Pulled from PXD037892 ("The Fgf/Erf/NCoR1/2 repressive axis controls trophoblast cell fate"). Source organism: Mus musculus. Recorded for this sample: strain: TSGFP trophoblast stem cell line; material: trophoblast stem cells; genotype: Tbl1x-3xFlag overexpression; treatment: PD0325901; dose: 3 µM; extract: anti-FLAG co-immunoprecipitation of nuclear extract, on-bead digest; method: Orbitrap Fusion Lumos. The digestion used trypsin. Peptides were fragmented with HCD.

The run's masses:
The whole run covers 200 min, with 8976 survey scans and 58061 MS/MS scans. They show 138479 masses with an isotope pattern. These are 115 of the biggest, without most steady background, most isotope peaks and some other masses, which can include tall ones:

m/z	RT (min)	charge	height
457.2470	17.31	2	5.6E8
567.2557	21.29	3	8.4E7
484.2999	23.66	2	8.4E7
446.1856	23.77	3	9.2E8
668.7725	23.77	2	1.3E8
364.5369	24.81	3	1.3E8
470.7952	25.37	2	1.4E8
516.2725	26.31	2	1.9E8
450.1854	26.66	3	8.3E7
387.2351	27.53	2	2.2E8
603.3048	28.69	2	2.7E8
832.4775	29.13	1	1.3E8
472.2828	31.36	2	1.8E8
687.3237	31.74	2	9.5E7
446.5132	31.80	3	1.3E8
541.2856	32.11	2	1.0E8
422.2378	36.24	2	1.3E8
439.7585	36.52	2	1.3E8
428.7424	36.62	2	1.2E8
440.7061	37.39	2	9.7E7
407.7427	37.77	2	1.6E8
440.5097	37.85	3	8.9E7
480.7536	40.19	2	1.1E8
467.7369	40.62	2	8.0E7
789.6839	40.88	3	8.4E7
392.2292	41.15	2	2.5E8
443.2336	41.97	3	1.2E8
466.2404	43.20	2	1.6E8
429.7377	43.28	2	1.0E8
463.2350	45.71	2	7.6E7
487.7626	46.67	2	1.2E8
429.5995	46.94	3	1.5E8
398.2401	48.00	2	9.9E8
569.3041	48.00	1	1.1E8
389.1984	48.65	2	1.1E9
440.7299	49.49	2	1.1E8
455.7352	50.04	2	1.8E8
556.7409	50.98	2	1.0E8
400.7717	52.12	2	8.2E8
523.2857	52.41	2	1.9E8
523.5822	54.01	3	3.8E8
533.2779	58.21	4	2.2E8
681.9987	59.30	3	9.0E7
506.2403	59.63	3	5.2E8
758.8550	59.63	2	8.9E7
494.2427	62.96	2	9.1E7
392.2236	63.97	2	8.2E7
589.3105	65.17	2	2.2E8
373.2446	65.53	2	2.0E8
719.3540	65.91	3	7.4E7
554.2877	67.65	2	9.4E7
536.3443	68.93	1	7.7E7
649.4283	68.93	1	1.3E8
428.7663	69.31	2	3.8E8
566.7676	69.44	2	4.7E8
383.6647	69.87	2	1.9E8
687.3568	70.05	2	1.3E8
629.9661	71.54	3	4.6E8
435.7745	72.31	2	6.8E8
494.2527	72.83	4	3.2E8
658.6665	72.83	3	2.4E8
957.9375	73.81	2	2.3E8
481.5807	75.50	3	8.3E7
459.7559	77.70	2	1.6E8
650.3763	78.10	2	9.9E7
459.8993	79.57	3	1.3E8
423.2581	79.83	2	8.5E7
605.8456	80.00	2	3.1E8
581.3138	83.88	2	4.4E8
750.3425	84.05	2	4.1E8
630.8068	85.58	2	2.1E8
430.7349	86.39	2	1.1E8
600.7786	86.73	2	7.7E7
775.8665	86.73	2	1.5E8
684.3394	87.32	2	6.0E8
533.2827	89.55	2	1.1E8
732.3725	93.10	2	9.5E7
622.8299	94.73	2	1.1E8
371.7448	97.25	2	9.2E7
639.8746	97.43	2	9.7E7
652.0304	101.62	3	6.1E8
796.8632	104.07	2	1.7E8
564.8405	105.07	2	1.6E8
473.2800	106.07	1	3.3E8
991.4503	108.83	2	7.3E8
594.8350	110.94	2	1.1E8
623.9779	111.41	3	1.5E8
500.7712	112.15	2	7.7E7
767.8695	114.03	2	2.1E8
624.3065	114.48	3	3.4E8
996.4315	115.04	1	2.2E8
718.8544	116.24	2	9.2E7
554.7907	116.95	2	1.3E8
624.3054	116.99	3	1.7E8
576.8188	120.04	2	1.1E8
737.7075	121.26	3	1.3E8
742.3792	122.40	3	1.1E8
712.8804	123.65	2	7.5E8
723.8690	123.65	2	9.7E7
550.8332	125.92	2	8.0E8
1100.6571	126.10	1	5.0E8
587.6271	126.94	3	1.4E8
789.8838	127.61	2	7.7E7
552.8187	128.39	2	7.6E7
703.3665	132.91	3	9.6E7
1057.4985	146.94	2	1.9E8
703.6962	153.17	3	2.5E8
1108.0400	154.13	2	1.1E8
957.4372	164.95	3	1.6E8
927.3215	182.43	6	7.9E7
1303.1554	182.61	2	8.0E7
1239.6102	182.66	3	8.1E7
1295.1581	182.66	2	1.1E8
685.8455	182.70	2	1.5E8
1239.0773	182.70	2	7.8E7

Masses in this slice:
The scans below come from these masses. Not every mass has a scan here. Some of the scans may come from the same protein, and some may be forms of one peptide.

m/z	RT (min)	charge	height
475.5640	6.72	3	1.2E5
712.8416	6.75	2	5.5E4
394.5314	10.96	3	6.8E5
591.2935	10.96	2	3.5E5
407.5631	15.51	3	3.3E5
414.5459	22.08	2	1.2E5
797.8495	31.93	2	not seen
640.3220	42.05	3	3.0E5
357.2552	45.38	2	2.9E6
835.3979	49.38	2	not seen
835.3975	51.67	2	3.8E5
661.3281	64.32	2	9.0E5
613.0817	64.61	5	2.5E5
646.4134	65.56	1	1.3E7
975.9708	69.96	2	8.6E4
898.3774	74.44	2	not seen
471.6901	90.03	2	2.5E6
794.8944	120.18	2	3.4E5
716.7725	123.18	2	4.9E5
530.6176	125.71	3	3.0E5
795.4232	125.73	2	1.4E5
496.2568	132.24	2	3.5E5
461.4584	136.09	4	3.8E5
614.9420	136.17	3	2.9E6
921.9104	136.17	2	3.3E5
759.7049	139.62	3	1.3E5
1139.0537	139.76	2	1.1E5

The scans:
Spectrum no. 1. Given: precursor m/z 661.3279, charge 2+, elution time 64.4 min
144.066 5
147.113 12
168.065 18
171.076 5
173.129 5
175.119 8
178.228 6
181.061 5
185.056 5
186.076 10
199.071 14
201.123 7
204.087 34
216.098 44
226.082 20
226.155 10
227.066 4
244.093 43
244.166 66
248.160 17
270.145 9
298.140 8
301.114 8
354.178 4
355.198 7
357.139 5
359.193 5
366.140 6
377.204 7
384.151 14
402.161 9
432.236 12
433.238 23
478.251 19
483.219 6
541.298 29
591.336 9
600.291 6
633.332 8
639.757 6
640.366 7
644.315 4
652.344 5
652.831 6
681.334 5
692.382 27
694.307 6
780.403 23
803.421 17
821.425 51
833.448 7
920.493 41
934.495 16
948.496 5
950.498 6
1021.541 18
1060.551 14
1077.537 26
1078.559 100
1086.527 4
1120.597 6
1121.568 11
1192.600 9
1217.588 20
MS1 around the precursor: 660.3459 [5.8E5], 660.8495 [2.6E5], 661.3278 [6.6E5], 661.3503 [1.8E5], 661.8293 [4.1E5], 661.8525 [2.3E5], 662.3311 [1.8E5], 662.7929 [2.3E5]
Ions assigned: y1 (147.11); internal-TV-CO (173.13); internal-TV (201.12); a2 (216.10); b2-H2O (226.08); b2-NH3 (227.07); b2 (244.09); y2 (248.16); b3 (301.11); y3-H2O (359.19); y3 (377.20); b4-H2O (384.15); b4 (402.16); y4 (478.25); b5-H2O (483.22); y5 (591.34); y6 (692.38); y7-H2O (803.42); y7 (821.43); y8 (920.49); y9 (1021.54); y10-H2O (1060.55); y10 (1078.56)
Peptide matches: {"NEGTVETLTETK": "very strong"}
Protein: ATP-dependent RNA helicase DDX24 (Ddx24, Q9ESV0)

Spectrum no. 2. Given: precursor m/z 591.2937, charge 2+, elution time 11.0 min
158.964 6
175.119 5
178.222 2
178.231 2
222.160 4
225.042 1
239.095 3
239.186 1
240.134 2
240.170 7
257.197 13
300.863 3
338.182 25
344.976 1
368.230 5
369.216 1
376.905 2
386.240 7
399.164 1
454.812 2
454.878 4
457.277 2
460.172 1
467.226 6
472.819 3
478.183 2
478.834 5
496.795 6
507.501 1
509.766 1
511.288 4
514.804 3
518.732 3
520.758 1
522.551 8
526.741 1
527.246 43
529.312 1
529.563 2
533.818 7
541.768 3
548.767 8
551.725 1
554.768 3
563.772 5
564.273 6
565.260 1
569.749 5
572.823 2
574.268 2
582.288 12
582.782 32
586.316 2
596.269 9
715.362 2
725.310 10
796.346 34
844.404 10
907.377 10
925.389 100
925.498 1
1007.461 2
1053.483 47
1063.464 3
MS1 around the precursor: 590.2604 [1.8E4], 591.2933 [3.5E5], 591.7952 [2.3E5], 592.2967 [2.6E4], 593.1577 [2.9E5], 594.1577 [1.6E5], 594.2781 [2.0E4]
Ions assigned: y1 (175.12); b2-H2O (239.19); b2-NH3 (240.17); b2 (257.20); y2 (338.18); b3-H2O (368.23); b3-NH3 (369.22); b3 (386.24); b4 (457.28); y3 (467.23); y8-NH3²⁺ (518.73); y8²⁺ (527.25); precursor-H2O²⁺ (582.29); precursor-NH3²⁺ (582.78); b5 (586.32); y4 (596.27); b6 (715.36); y5 (725.31); y6 (796.35); b7 (844.40); y7-H2O (907.38); y7 (925.39); b8 (1007.46); y8 (1053.48)
Peptide matches: {"KKEAEEEYR": "very strong"}
Protein: Putative RNA-binding protein Luc7-like 1 (Luc7l, Q9CYI4)

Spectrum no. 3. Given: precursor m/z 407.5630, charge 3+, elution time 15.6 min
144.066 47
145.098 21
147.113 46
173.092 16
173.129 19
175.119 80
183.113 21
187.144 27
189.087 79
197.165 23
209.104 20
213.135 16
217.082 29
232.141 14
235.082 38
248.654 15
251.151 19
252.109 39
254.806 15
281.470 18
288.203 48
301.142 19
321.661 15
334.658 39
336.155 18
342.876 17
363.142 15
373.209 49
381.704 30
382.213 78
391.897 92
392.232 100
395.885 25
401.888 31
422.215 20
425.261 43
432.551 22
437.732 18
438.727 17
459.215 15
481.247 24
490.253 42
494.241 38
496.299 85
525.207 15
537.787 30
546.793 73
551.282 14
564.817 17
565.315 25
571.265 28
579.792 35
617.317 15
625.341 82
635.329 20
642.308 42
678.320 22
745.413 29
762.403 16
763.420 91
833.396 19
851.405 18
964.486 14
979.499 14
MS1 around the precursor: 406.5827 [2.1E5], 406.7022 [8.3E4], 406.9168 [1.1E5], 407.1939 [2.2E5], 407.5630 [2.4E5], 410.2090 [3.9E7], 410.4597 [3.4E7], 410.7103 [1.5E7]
Ions assigned: y1 (147.11); y6-H2O²⁺ (373.21); y6²⁺ (382.21); precursor-NH3³⁺ (401.89); y7-H2O²⁺ (437.73); y8-H2O²⁺ (481.25); y8²⁺ (490.25); b9²⁺ (537.79); y9²⁺ (546.79); internal-PERPH (617.32); y6-H2O (745.41); y6 (763.42); y8 (979.50)
Peptide matches: {"KLSEPERPHK": "strong"}
Protein: Elongin-A (Eloa, Q8CB77)
Looks chimeric with: DTNHGPQNHEAHLR (4+), giving y1 (175.12); b2 (217.08); y2 (288.20); y3 (425.26); y4 (496.30); b5 (525.21); y5 (625.34); y6 (762.40)

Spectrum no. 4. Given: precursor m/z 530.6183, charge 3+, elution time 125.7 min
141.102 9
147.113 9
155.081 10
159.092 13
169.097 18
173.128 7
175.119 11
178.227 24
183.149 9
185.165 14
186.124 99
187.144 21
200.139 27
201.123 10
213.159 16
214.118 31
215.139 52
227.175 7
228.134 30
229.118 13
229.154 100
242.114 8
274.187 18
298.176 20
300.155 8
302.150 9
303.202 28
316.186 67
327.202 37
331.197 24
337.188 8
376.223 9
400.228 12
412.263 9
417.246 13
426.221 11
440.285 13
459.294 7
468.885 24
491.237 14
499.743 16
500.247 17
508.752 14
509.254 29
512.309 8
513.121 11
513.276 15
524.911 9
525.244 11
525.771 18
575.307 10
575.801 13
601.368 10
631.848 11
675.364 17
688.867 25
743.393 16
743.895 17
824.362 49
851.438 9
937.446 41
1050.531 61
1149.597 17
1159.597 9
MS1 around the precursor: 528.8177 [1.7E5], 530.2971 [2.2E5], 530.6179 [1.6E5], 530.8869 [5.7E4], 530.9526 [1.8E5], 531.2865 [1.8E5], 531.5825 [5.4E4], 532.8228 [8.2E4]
Ions assigned: y1 (147.11); a2 (186.12); b2 (214.12); internal-VNL (327.20); y3 (331.20); internal-NLVL (440.29); y4 (459.29); y9²⁺ (525.77); y10²⁺ (575.31); y11²⁺ (631.85); y6 (675.36); y12²⁺ (688.87); y7 (824.36); y8 (937.45); y9 (1050.53); y10 (1149.60)
Peptide matches: {"NVNLVLLC(+45.99)SEKPSK": "very strong"}
Protein: Zinc finger RNA-binding protein (Zfr, O88532)

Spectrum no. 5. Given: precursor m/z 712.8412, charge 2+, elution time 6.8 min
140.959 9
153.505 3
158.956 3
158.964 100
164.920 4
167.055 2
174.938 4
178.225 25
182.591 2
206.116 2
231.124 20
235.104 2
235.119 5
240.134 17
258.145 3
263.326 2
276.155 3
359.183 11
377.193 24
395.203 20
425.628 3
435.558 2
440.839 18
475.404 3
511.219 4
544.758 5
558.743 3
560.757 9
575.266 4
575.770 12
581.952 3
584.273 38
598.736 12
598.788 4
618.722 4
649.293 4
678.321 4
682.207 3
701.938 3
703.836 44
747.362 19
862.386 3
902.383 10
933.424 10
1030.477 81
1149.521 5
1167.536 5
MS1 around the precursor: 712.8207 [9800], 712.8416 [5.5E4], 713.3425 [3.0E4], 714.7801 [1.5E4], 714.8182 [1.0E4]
Ions assigned: internal-HP (235.12); b2-H2O (240.13); b2 (258.15); y2 (276.16); b3-H2O (377.19); b3 (395.20); b10²⁺ (575.27); y10²⁺ (584.27); b6 (678.32); precursor-H2O²⁺ (703.84); y6 (747.36); y7 (862.39); y8 (933.42); y9 (1030.48); b10 (1149.52); y10 (1167.54)
Peptide matches: {"EKHPADAREDEK": "very strong"}
Protein: Elongin-A (Eloa, Q8CB77)

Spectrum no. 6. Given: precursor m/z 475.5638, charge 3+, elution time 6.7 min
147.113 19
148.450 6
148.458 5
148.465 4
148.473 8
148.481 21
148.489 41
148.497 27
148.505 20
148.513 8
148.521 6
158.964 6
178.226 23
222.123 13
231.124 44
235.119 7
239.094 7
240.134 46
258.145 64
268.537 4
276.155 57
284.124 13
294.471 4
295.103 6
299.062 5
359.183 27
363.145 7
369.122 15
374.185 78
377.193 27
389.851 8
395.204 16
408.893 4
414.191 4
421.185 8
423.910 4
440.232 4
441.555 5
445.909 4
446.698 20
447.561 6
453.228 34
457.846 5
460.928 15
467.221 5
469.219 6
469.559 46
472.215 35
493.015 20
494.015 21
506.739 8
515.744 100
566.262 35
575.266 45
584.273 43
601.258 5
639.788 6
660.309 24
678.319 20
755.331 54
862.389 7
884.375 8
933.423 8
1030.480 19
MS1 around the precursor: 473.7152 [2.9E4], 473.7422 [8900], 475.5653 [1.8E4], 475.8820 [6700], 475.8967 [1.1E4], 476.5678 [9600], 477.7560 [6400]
The same neutral mass as scan 5, in a different charge state and at about the same time. The peaks in common include that scan's b3, b6, b10²⁺, y2, y7, y8, y9 and y10²⁺.
Ions assigned: y1 (147.11); internal-HP (235.12); b2-H2O (240.13); b2 (258.15); y2 (276.16); internal-PAD (284.12); y6²⁺ (374.19); b3-H2O (377.19); y10³⁺ (389.85); b3 (395.20); internal-HPAD (421.19); b8²⁺ (453.23); y8²⁺ (467.22); precursor-H2O³⁺ (469.56); internal-DARE (472.22); y9-H2O²⁺ (506.74); y9²⁺ (515.74); b10-H2O²⁺ (566.26); b10²⁺ (575.27); y10²⁺ (584.27); b11²⁺ (639.79); b6-H2O (660.31); b6 (678.32); y7 (862.39); y8 (933.42); y9 (1030.48)
Peptide matches: {"EKHPADAREDEK": "very strong"}
Protein: Elongin-A (Eloa, Q8CB77)

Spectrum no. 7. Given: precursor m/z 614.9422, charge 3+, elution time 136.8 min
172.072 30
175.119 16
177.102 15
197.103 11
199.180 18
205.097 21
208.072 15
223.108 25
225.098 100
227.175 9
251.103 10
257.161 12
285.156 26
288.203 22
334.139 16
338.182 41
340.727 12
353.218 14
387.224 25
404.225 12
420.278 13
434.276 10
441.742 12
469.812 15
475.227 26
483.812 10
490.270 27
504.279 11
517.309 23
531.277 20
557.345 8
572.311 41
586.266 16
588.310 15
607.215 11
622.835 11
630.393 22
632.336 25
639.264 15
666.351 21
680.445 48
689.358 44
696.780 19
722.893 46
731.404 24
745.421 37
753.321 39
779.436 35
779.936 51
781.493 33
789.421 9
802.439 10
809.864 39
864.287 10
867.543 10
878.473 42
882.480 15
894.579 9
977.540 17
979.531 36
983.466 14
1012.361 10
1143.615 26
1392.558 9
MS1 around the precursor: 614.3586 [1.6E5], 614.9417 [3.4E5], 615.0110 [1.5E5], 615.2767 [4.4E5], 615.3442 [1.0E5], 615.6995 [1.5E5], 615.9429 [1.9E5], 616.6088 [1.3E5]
Ions assigned: y1 (175.12); a2 (197.10); b2 (225.10); b3 (338.18); y4 (404.23); y8²⁺ (441.74); y9²⁺ (490.27); y5 (517.31); b10²⁺ (607.22); y6 (630.39); y11²⁺ (639.26); y12²⁺ (696.78); y7 (745.42); y13²⁺ (753.32); y14²⁺ (809.86); b7 (864.29); y8 (882.48); y9 (979.53); y12 (1392.56)
Peptide matches: {"SHLLDC(+45.99)C(+45.99)PHDILAGTR": "very strong"}
Protein: Putative RNA-binding protein Luc7-like 1 (Luc7l, Q9CYI4)

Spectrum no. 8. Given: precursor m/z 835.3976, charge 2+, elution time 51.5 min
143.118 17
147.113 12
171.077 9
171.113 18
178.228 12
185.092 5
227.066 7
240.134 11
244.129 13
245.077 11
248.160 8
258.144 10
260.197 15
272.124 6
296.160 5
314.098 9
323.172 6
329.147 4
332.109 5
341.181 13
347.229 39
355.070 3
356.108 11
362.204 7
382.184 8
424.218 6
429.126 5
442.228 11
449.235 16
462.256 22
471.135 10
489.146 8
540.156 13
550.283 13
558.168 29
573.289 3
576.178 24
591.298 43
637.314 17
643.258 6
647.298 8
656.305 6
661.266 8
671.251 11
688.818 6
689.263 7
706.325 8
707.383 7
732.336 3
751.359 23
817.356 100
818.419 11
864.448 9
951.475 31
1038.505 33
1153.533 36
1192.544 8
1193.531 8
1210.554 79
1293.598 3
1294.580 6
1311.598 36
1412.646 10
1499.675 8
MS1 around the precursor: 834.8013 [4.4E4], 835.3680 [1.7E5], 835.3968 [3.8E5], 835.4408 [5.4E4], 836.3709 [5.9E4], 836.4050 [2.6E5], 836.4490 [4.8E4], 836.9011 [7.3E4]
Ions assigned: a2 (143.12); y1 (147.11); b2 (171.11); b3-H2O (240.13); y2 (248.16); b3 (258.14); b4-H2O (341.18); y3 (362.20); b5-H2O (442.23); y4 (449.24); y5 (550.28); y6 (637.31); y13-H2O²⁺ (647.30); y13²⁺ (656.31); y7 (751.36); y8 (864.45); y9 (951.48); y10 (1038.51); y11 (1153.53); y12-H2O (1192.54); y12-NH3 (1193.53); y12 (1210.55); y13-H2O (1293.60); y13-NH3 (1294.58); y13 (1311.60); y14 (1412.65); y15 (1499.68)
Peptide matches: {"GLSTTGN(+0.98)SSLNSTSNTK": "very strong"}
Protein: Zinc finger RNA-binding protein (Zfr, O88532)

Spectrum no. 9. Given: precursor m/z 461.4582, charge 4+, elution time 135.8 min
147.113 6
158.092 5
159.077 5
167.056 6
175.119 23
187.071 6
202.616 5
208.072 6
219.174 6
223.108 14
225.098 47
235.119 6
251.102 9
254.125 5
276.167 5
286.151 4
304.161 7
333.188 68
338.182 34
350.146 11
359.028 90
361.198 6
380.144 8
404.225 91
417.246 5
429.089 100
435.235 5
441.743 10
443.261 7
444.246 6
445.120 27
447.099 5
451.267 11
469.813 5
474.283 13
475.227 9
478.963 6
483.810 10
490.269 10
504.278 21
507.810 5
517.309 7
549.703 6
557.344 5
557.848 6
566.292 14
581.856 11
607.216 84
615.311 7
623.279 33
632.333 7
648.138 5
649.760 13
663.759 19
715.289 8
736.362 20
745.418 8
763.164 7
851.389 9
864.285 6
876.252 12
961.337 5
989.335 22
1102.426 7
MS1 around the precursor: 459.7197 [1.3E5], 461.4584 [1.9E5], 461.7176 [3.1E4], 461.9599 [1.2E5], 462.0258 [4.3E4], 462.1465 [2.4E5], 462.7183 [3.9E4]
Same neutral mass as scan 7, in a different charge state. Recurring here: scan 7's b7, b10²⁺, y1, y4, y5, y7, y8²⁺ and y9²⁺.
Ions assigned: y1-NH3 (158.09); internal-GT (159.08); y1 (175.12); y4²⁺ (202.62); b2 (225.10); internal-PH (235.12); y2 (276.17); y3 (333.19); b3 (338.18); internal-PHD (350.15); y4 (404.23); y8²⁺ (441.74); b4 (451.27); y9²⁺ (490.27); y5 (517.31); b9²⁺ (549.70); b5 (566.29); b10²⁺ (607.22); b11²⁺ (663.76); b6 (715.29); y7 (745.42); b7 (864.29); b8 (961.34)
Peptide matches: {"SHLLDC(+45.99)C(+45.99)PHDILAGTR": "very strong"}
Protein: Putative RNA-binding protein Luc7-like 1 (Luc7l, Q9CYI4)

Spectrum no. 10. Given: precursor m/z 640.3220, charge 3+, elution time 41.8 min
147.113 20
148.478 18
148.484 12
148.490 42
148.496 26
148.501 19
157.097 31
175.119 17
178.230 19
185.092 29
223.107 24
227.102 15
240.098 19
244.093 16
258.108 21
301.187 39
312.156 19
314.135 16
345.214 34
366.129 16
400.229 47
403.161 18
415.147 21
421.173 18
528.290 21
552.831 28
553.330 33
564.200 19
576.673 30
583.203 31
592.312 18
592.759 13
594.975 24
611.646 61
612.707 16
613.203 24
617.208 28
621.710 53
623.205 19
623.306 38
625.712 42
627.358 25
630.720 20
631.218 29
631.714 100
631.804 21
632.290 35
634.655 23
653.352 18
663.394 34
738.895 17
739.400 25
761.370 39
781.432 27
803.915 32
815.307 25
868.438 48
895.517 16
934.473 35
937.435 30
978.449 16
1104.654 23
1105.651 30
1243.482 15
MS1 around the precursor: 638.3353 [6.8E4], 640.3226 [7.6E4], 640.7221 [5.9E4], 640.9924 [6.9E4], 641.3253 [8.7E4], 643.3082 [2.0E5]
Ions assigned: y1 (147.11); a2 (157.10); b2 (185.09); y3 (301.19); b3 (314.14); y10²⁺ (552.83); y10²⁺+i (553.33); y13²⁺ (738.90); y13²⁺+i (739.40); y7 (781.43); b7 (815.31); y10 (1104.65); y10+i (1105.65)
Peptide matches: {"SPEEDQEPIISHQKPGK": "strong"}
Protein: Elongin-A (Eloa, Q8CB77)

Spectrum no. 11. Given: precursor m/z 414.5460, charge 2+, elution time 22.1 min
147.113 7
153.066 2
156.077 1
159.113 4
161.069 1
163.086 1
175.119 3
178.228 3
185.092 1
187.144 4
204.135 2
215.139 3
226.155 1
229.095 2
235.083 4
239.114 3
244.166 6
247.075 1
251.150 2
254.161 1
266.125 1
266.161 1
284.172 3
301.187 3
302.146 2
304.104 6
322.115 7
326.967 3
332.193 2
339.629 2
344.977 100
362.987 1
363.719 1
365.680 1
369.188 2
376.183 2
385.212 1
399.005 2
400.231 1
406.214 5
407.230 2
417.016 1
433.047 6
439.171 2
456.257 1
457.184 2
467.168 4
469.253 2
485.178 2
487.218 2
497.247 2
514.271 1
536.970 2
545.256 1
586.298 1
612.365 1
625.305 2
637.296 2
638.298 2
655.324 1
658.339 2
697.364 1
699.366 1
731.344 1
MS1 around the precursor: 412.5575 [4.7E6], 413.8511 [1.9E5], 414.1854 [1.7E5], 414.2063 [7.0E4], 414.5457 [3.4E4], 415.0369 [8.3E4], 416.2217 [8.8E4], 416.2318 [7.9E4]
Ions assigned: none
Peptide matches: none found

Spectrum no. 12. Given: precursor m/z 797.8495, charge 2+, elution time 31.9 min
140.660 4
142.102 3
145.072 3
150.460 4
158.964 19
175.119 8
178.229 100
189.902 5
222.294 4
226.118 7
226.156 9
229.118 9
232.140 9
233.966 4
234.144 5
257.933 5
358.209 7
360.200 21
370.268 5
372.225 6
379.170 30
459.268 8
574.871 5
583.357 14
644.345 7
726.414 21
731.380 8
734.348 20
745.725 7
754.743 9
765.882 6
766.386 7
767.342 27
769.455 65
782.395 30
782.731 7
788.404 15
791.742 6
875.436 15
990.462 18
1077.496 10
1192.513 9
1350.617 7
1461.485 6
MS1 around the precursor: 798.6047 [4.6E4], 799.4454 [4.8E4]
Ions assigned: y1 (175.12); b2 (229.12); y2 (232.14); y3 (360.20); y4 (459.27); y6 (644.35); y7 (731.38); y8 (788.40); y9 (875.44); y10 (990.46); y11 (1077.50); y12 (1192.51)
Peptide matches: {"LDSSDSDSGSGQVQGR": "very strong"}
Protein: snRNA-activating protein complex subunit 1 (Snapc1, Q8K0S9)

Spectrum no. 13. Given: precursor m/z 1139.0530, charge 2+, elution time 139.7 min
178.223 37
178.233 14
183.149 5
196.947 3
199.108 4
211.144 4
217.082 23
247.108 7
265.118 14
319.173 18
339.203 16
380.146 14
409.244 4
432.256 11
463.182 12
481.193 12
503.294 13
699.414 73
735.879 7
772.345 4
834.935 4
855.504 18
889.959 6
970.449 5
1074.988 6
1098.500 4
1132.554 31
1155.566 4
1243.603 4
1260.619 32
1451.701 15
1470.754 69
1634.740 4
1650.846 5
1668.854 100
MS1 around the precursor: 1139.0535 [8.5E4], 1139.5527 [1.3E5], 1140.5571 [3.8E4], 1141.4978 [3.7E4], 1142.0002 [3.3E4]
Ions assigned: internal-PI-CO (183.15); internal-PT (199.11); internal-PI (211.14); b2 (217.08); internal-YT-H2O (247.11); internal-YT (265.12); y3 (319.17); internal-PIQ (339.20); b3 (380.15); internal-PTPI (409.24); y4 (432.26); b4-H2O (463.18); b4 (481.19); y5 (503.29); y7 (699.41); y14²⁺ (735.88); y16²⁺ (834.94); y9 (855.50); y17-H2O²⁺ (889.96); y11 (1132.55); y12-NH3 (1243.60); y12 (1260.62); y14 (1470.75); y16-H2O (1650.85); y16 (1668.85)
Peptide matches: {"SEYTQPTPIQC(+45.99)QGVPVALSGR": "very strong"}
Protein: ATP-dependent RNA helicase DDX42 (Ddx42, Q810A7)

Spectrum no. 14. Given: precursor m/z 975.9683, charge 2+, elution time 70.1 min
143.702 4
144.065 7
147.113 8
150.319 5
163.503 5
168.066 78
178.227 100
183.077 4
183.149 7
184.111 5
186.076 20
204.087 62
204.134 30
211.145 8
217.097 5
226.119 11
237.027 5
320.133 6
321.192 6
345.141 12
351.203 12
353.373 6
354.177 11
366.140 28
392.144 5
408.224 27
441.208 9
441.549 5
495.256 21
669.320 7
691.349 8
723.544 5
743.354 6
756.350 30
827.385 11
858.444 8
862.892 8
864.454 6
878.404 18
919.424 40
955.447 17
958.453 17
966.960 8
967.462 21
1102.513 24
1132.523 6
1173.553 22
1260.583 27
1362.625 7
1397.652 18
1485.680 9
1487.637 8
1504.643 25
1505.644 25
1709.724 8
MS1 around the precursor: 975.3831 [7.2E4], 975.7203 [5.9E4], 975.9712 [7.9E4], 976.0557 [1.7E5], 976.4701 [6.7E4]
Ions assigned: y1 (147.11); a2 (183.15); y2 (204.13); b2 (211.15); b3-H2O (321.19); y3 (351.20); internal-PQQ (354.18); y4 (408.22); y10-NH3²⁺ (441.21); y5 (495.26); y7 (669.32); b6 (691.35); y8 (756.35); y9 (827.39); y19²⁺ (919.42); y11 (955.45); precursor-H2O²⁺ (966.96); precursor-NH3²⁺ (967.46); y12 (1102.51); y13 (1173.55); y14 (1260.58); y15 (1397.65)
Peptide matches: {"LPQQSHSAFGAASSSSGFGK": "very strong"}
Protein: ATP-dependent RNA helicase DDX42 (Ddx42, Q810A7)

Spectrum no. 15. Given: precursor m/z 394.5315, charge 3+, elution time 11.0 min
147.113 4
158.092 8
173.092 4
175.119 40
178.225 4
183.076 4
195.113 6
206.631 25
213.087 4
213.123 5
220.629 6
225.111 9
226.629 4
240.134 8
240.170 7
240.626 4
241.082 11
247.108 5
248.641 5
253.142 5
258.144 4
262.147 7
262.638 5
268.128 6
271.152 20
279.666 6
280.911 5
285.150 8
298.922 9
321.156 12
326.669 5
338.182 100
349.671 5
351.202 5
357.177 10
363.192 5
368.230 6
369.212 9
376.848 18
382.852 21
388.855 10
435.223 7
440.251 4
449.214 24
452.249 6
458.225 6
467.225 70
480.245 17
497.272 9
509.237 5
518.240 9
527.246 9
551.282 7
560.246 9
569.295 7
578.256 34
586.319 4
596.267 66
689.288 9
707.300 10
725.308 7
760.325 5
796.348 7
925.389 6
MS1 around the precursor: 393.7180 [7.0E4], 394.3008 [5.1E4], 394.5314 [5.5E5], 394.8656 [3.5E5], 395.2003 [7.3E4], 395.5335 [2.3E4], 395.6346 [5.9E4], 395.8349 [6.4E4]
Same neutral mass as scan 2, at another charge and at about the same time. Shared peaks include that scan's y1, y2, y3, y4, y5, y6, y7 and y8²⁺.
Ions assigned: y1-NH3 (158.09); y1 (175.12); b4-NH3²⁺ (220.63); y3-H2O²⁺ (225.11); internal-KE-H2O (240.13); b2-NH3 (240.17); internal-KE (258.14); b5-NH3²⁺ (285.15); y2-NH3 (321.16); y2 (338.18); b6-NH3²⁺ (349.67); b3-H2O (368.23); b3-NH3 (369.21); precursor-NH3³⁺ (388.86); b4-NH3 (440.25); y3-H2O (449.21); internal-KEAE (458.23); y3 (467.23); y8-H2O²⁺ (518.24); y8²⁺ (527.25); b5-NH3 (569.30); y4-H2O (578.26); b5 (586.32); y4 (596.27); y5-H2O (707.30); y5 (725.31); y6 (796.35); y7 (925.39)
Peptide matches: {"KKEAEEEYR": "very strong"}
Protein: Putative RNA-binding protein Luc7-like 1 (Luc7l, Q9CYI4)

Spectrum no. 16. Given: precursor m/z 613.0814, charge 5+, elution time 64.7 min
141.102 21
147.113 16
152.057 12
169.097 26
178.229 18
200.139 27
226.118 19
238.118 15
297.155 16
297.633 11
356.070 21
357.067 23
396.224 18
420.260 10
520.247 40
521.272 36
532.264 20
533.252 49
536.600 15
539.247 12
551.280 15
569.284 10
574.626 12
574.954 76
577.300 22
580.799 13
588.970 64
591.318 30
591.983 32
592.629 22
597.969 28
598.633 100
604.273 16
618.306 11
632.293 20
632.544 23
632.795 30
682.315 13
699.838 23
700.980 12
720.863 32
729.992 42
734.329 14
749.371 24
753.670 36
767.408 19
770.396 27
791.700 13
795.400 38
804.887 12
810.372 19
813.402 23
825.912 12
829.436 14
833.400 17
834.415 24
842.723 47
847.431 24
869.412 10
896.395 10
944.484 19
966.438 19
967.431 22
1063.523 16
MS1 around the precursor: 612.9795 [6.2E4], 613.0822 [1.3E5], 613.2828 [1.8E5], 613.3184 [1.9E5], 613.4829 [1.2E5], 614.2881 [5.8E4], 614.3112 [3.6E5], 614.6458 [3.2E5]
Ions assigned: none
Peptide matches: no peptide assigned

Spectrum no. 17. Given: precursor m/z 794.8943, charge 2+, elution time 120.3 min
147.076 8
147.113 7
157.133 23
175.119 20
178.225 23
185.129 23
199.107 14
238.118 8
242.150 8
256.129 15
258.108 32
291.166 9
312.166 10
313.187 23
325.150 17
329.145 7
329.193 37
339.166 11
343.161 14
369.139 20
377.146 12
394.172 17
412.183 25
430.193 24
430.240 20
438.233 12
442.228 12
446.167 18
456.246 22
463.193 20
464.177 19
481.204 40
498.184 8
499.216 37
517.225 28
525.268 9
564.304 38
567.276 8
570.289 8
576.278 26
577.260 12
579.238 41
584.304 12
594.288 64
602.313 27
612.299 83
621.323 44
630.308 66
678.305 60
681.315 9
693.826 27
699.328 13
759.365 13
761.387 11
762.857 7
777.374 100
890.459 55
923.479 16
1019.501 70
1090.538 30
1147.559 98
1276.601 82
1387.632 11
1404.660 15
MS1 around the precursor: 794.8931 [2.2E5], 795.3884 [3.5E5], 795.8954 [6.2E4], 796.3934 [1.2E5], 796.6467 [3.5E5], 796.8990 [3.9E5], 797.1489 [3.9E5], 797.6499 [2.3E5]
Ions assigned: a2 (157.13); y1 (175.12); b2 (185.13); internal-TP (199.11); internal-TPG-H2O (238.12); internal-LQ (242.15); internal-TPG (256.13); internal-QE (258.11); y3-NH3 (312.17); b3 (313.19); y3 (329.19); y4 (430.24); b4 (442.23); b6 (570.29); y5 (579.24); y6 (678.31); b7-H2O (681.32); y13-H2O²⁺ (693.83); b7 (699.33); y7 (777.37); y8 (890.46); y9 (1019.50); y10 (1090.54); y11 (1147.56); y12 (1276.60); y13-NH3 (1387.63); y13 (1404.66)
Peptide matches: {"ALQEGAEIVVC(+45.99)TPGR": "very strong"}
Protein: ATP-dependent RNA helicase DDX42 (Ddx42, Q810A7)

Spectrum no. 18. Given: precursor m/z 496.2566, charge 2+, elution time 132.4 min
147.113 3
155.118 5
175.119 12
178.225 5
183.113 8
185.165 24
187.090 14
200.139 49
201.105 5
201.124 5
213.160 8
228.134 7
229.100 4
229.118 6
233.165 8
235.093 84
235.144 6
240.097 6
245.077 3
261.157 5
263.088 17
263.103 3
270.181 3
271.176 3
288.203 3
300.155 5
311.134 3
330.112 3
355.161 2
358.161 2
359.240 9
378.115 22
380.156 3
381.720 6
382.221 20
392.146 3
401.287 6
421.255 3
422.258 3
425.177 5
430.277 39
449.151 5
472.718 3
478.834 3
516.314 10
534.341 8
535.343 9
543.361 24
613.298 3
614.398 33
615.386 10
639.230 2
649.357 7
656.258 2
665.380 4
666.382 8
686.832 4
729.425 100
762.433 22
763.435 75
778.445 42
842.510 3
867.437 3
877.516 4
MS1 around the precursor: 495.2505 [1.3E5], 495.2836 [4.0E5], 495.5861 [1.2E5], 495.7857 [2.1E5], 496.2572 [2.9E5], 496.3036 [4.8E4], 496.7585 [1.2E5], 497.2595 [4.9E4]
Ions assigned: y1 (175.12); internal-LD-CO (201.12); internal-LD (229.12); a2 (235.09); b2-H2O (245.08); b2 (263.09); y2-NH3 (271.18); y2 (288.20); internal-LDA (300.16); y3 (359.24); b3 (378.12); y4 (430.28); b4 (449.15); y5 (543.36); y6 (614.40); y7 (729.43); y8 (842.51)
Peptide matches: {"C(+45.99)LDALAALR": "very strong"}
Protein: Zinc finger RNA-binding protein (Zfr, O88532)
Looks chimeric with: LVYVDLLR (2+), giving b2 (213.16); y3 (401.29); y4 (516.31); y5 (615.39); y6 (778.45); y7 (877.52)

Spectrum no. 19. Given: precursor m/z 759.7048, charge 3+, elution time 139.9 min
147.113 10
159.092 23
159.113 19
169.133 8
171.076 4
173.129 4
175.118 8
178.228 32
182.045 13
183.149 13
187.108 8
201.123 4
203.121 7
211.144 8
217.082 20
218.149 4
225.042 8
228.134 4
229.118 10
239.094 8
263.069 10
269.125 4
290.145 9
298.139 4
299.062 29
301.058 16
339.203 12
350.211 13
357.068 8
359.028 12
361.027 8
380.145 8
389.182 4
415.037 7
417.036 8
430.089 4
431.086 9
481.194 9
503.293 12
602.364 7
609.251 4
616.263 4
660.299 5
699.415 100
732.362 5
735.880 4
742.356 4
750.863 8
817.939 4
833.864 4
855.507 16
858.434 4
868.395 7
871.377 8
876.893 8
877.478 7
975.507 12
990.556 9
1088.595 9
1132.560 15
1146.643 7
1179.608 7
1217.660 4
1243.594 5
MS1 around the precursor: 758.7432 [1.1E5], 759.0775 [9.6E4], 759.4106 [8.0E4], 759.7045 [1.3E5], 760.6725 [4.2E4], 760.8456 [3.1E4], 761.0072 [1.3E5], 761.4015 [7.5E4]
Same neutral mass as scan 13, at another charge and at about the same time. Recurring here: scan 13's b2, b3, b4, y5, y7, y9, y11 and y14²⁺.
Ions assigned: y1 (175.12); b2 (217.08); internal-PIQ (339.20); y7²⁺ (350.21); b3 (380.15); b4 (481.19); y5 (503.29); y6 (602.36); b5 (609.25); internal-PIQC(+45.99)Q (616.26); y7 (699.42); y14²⁺ (735.88); y9 (855.51); y11 (1132.56); y12-NH3 (1243.59)
Peptide matches: {"SEYTQPTPIQC(+45.99)QGVPVALSGR": "very strong"}
Protein: ATP-dependent RNA helicase DDX42 (Ddx42, Q810A7)

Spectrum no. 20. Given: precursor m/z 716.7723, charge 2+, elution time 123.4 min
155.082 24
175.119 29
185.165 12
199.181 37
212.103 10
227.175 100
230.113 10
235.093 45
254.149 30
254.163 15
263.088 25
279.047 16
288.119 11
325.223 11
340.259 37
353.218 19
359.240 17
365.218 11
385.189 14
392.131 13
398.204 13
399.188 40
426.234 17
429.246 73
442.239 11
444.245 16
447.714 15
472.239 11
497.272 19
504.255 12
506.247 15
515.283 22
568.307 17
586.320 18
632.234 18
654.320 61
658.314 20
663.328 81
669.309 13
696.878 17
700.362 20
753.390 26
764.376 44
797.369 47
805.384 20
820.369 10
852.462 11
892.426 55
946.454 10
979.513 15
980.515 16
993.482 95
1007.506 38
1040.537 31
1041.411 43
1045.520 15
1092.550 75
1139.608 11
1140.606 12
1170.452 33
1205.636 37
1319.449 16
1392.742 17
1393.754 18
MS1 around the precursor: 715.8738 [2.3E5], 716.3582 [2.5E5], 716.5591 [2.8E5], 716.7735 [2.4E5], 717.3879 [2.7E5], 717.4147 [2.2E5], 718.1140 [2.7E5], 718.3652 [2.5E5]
Ions assigned: a2 (235.09); b2 (263.09); b3 (392.13); y4 (429.25); y6 (658.31); y7 (805.38); y9 (1041.41); y10 (1170.45); y11 (1319.45)
Peptide matches: {"LC(+45.99)EC(+45.99)SFNDPNAK": "very strong"}
Protein: Zinc finger RNA-binding protein (Zfr, O88532)

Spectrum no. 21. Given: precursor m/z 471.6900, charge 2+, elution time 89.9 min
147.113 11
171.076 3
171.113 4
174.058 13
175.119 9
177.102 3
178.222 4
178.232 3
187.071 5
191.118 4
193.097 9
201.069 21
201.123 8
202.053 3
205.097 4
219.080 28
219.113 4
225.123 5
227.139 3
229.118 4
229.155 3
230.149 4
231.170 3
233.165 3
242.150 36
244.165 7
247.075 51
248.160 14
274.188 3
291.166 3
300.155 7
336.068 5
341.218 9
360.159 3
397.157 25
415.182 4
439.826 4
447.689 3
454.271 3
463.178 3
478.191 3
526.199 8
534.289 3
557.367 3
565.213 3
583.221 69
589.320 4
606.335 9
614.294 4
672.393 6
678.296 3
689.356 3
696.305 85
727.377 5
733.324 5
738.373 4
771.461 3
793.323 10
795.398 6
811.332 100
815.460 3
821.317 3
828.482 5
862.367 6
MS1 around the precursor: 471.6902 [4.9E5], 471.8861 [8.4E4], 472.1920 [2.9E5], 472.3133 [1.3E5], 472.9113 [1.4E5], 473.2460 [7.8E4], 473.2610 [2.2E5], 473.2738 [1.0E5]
Ions assigned: y1 (147.11); internal-LG (171.11); internal-GE (187.07); internal-DL-CO (201.12); a2 (219.08); internal-DL (229.12); y2-H2O (230.15); b2 (247.08); y2 (248.16); internal-LGE (300.16); internal-GEC(+45.99) (336.07); b3 (360.16); y3 (397.16); internal-DLGE (415.18); precursor-NH3²⁺ (463.18); y4 (526.20); y5-H2O (565.21); y5 (583.22); y6-H2O (678.30); y6 (696.31); y7-H2O (793.32); y7 (811.33)
Peptide matches: {"MDLGEC(+45.99)TK": "very strong"}
Protein: Putative RNA-binding protein Luc7-like 1 (Luc7l, Q9CYI4)

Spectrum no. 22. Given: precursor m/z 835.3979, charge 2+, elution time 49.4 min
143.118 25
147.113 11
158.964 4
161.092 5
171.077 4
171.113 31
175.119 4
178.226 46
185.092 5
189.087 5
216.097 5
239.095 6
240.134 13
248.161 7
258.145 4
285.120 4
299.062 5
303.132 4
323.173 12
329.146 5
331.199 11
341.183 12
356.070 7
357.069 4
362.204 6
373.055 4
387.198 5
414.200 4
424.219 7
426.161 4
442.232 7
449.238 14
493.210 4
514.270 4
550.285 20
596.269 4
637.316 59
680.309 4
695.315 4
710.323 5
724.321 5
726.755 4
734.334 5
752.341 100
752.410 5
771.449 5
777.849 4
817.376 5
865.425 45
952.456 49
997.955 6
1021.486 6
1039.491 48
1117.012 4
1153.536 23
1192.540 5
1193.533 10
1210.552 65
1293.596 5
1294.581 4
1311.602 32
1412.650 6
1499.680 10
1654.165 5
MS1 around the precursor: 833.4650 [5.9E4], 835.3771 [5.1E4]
The same precursor as scan 8, but 2 min earlier. A modification may sit on another residue here, which would move the fragments between the two sites. The peaks in common include scan 8's y4, y5, y6, y11, y12, y13, y14 and y15.
Ions assigned: a2 (143.12); y1 (147.11); internal-ST-CO (161.09); internal-ST-H2O (171.08); b2 (171.11); internal-ST (189.09); internal-NT (216.10); b3-H2O (240.13); y2 (248.16); b3 (258.15); internal-TSN-H2O (285.12); internal-TSN (303.13); b4-H2O (341.18); y3 (362.20); b5-H2O (442.23); y4 (449.24); y5 (550.29); y6 (637.32); y7-H2O (734.33); y7 (752.34); y8 (865.43); y9 (952.46); y10-H2O (1021.49); y10 (1039.49); y11 (1153.54); y12-H2O (1192.54); y12-NH3 (1193.53); y12 (1210.55); y13-H2O (1293.60); y13-NH3 (1294.58); y13 (1311.60); y14 (1412.65); y15 (1499.68)
Peptide matches: {"GLSTTGNSSLN(+0.98)STSNTK": "very strong"}
Protein: Zinc finger RNA-binding protein (Zfr, O88532)

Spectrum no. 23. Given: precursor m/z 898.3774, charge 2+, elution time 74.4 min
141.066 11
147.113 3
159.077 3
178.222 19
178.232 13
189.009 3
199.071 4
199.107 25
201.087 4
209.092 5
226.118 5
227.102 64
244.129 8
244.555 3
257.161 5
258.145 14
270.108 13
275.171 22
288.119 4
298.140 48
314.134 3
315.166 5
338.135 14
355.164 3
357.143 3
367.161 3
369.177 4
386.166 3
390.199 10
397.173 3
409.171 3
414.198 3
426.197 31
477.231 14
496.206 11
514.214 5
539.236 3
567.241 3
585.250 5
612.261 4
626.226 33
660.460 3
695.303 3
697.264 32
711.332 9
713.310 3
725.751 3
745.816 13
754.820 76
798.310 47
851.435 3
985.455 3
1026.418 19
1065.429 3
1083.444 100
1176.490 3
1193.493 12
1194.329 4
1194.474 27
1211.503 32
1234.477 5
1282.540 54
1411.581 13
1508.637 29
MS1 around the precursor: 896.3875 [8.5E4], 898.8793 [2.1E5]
Ions assigned: b2-H2O (141.07); y1 (147.11); b2 (159.08); internal-EP-CO (199.11); internal-EA (201.09); internal-EP-H2O (209.09); internal-EP (227.10); y2-H2O (257.16); y2-NH3 (258.15); b3-H2O (270.11); y2 (275.17); b3 (288.12); internal-PEA (298.14); internal-SEP (314.13); b4-H2O (367.16); internal-EAQG (386.17); y3 (390.20); internal-QGEV (414.20); internal-PEAQ (426.20); y4 (477.23); b5-H2O (496.21); b5 (514.21); b6-H2O (567.24); b6 (585.25); internal-PEAQGE (612.26); y5 (626.23); b7-H2O (695.30); y6 (697.26); b7 (713.31); y14-H2O²⁺ (745.82); y14²⁺ (754.82); y7 (798.31); y9 (1026.42); y10-H2O (1065.43); y10 (1083.44); y11-H2O (1193.49); y11-NH3 (1194.47); y11 (1211.50); y12 (1282.54); y13 (1411.58); y14 (1508.64)
Peptide matches: {"ASEPEAQGEVTAC(+45.99)SDQK": "very strong"}
Protein: ATP-dependent RNA helicase DDX24 (Ddx24, Q9ESV0)

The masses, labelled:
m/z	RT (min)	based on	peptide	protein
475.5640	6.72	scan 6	EKHPADAREDEK	Eloa
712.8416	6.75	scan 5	EKHPADAREDEK	Eloa
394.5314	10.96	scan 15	KKEAEEEYR	Luc7l
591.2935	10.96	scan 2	KKEAEEEYR	Luc7l
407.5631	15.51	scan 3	KLSEPERPHK	Eloa
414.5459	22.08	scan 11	no label	-
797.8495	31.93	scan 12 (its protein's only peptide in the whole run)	LDSSDSDSGSGQVQGR	Snapc1 (rests on one peptide)
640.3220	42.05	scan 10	SPEEDQEPIISHQKPGK	Eloa
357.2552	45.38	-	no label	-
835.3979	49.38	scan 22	GLSTTGNSSLN(+0.98)STSNTK	Zfr
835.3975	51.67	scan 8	GLSTTGN(+0.98)SSLNSTSNTK	Zfr
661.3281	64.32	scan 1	NEGTVETLTETK	Ddx24
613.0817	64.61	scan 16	no label	-
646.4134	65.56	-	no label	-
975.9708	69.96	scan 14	LPQQSHSAFGAASSSSGFGK	Ddx42
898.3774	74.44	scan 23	ASEPEAQGEVTAC(+45.99)SDQK	Ddx24
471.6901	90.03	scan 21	MDLGEC(+45.99)TK	Luc7l
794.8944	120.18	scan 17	ALQEGAEIVVC(+45.99)TPGR	Ddx42
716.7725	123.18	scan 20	LC(+45.99)EC(+45.99)SFNDPNAK	Zfr
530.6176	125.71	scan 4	NVNLVLLC(+45.99)SEKPSK	Zfr
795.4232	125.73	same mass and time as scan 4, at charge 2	NVNLVLLC(+45.99)SEKPSK	Zfr
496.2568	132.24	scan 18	C(+45.99)LDALAALR	Zfr
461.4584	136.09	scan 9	SHLLDC(+45.99)C(+45.99)PHDILAGTR	Luc7l
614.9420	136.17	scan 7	SHLLDC(+45.99)C(+45.99)PHDILAGTR	Luc7l
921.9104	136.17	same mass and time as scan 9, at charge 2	SHLLDC(+45.99)C(+45.99)PHDILAGTR	Luc7l
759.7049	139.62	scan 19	SEYTQPTPIQC(+45.99)QGVPVALSGR	Ddx42
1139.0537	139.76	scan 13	SEYTQPTPIQC(+45.99)QGVPVALSGR	Ddx42

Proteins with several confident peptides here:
- Scans 1 and 23: 2 peptides of ATP-dependent RNA helicase DDX24 (Ddx24, Q9ESV0). These scans cover residues 122-138 and 556-567 of its 857 residues.
- Scans 2, 7, 9, 15 and 21: 3 peptides of Putative RNA-binding protein Luc7-like 1 (Luc7l, Q9CYI4). These scans cover residues 38-61 and 166-174 of its 371 residues.
- Scans 3, 5, 6 and 10: 3 peptides of Elongin-A (Eloa, Q8CB77). These scans cover residues 135-144, 195-211 and 246-257 of its 773 residues.
- Scans 4, 8, 18, 20 and 22: 4 peptides of Zinc finger RNA-binding protein (Zfr, O88532). These scans cover residues 468-484, 586-597, 805-818 and 899-907 of its 1074 residues.
- Scans 13, 14, 17 and 19: 3 peptides of ATP-dependent RNA helicase DDX42 (Ddx42, Q810A7). These scans cover residues 31-50, 271-291 and 372-386 of its 929 residues.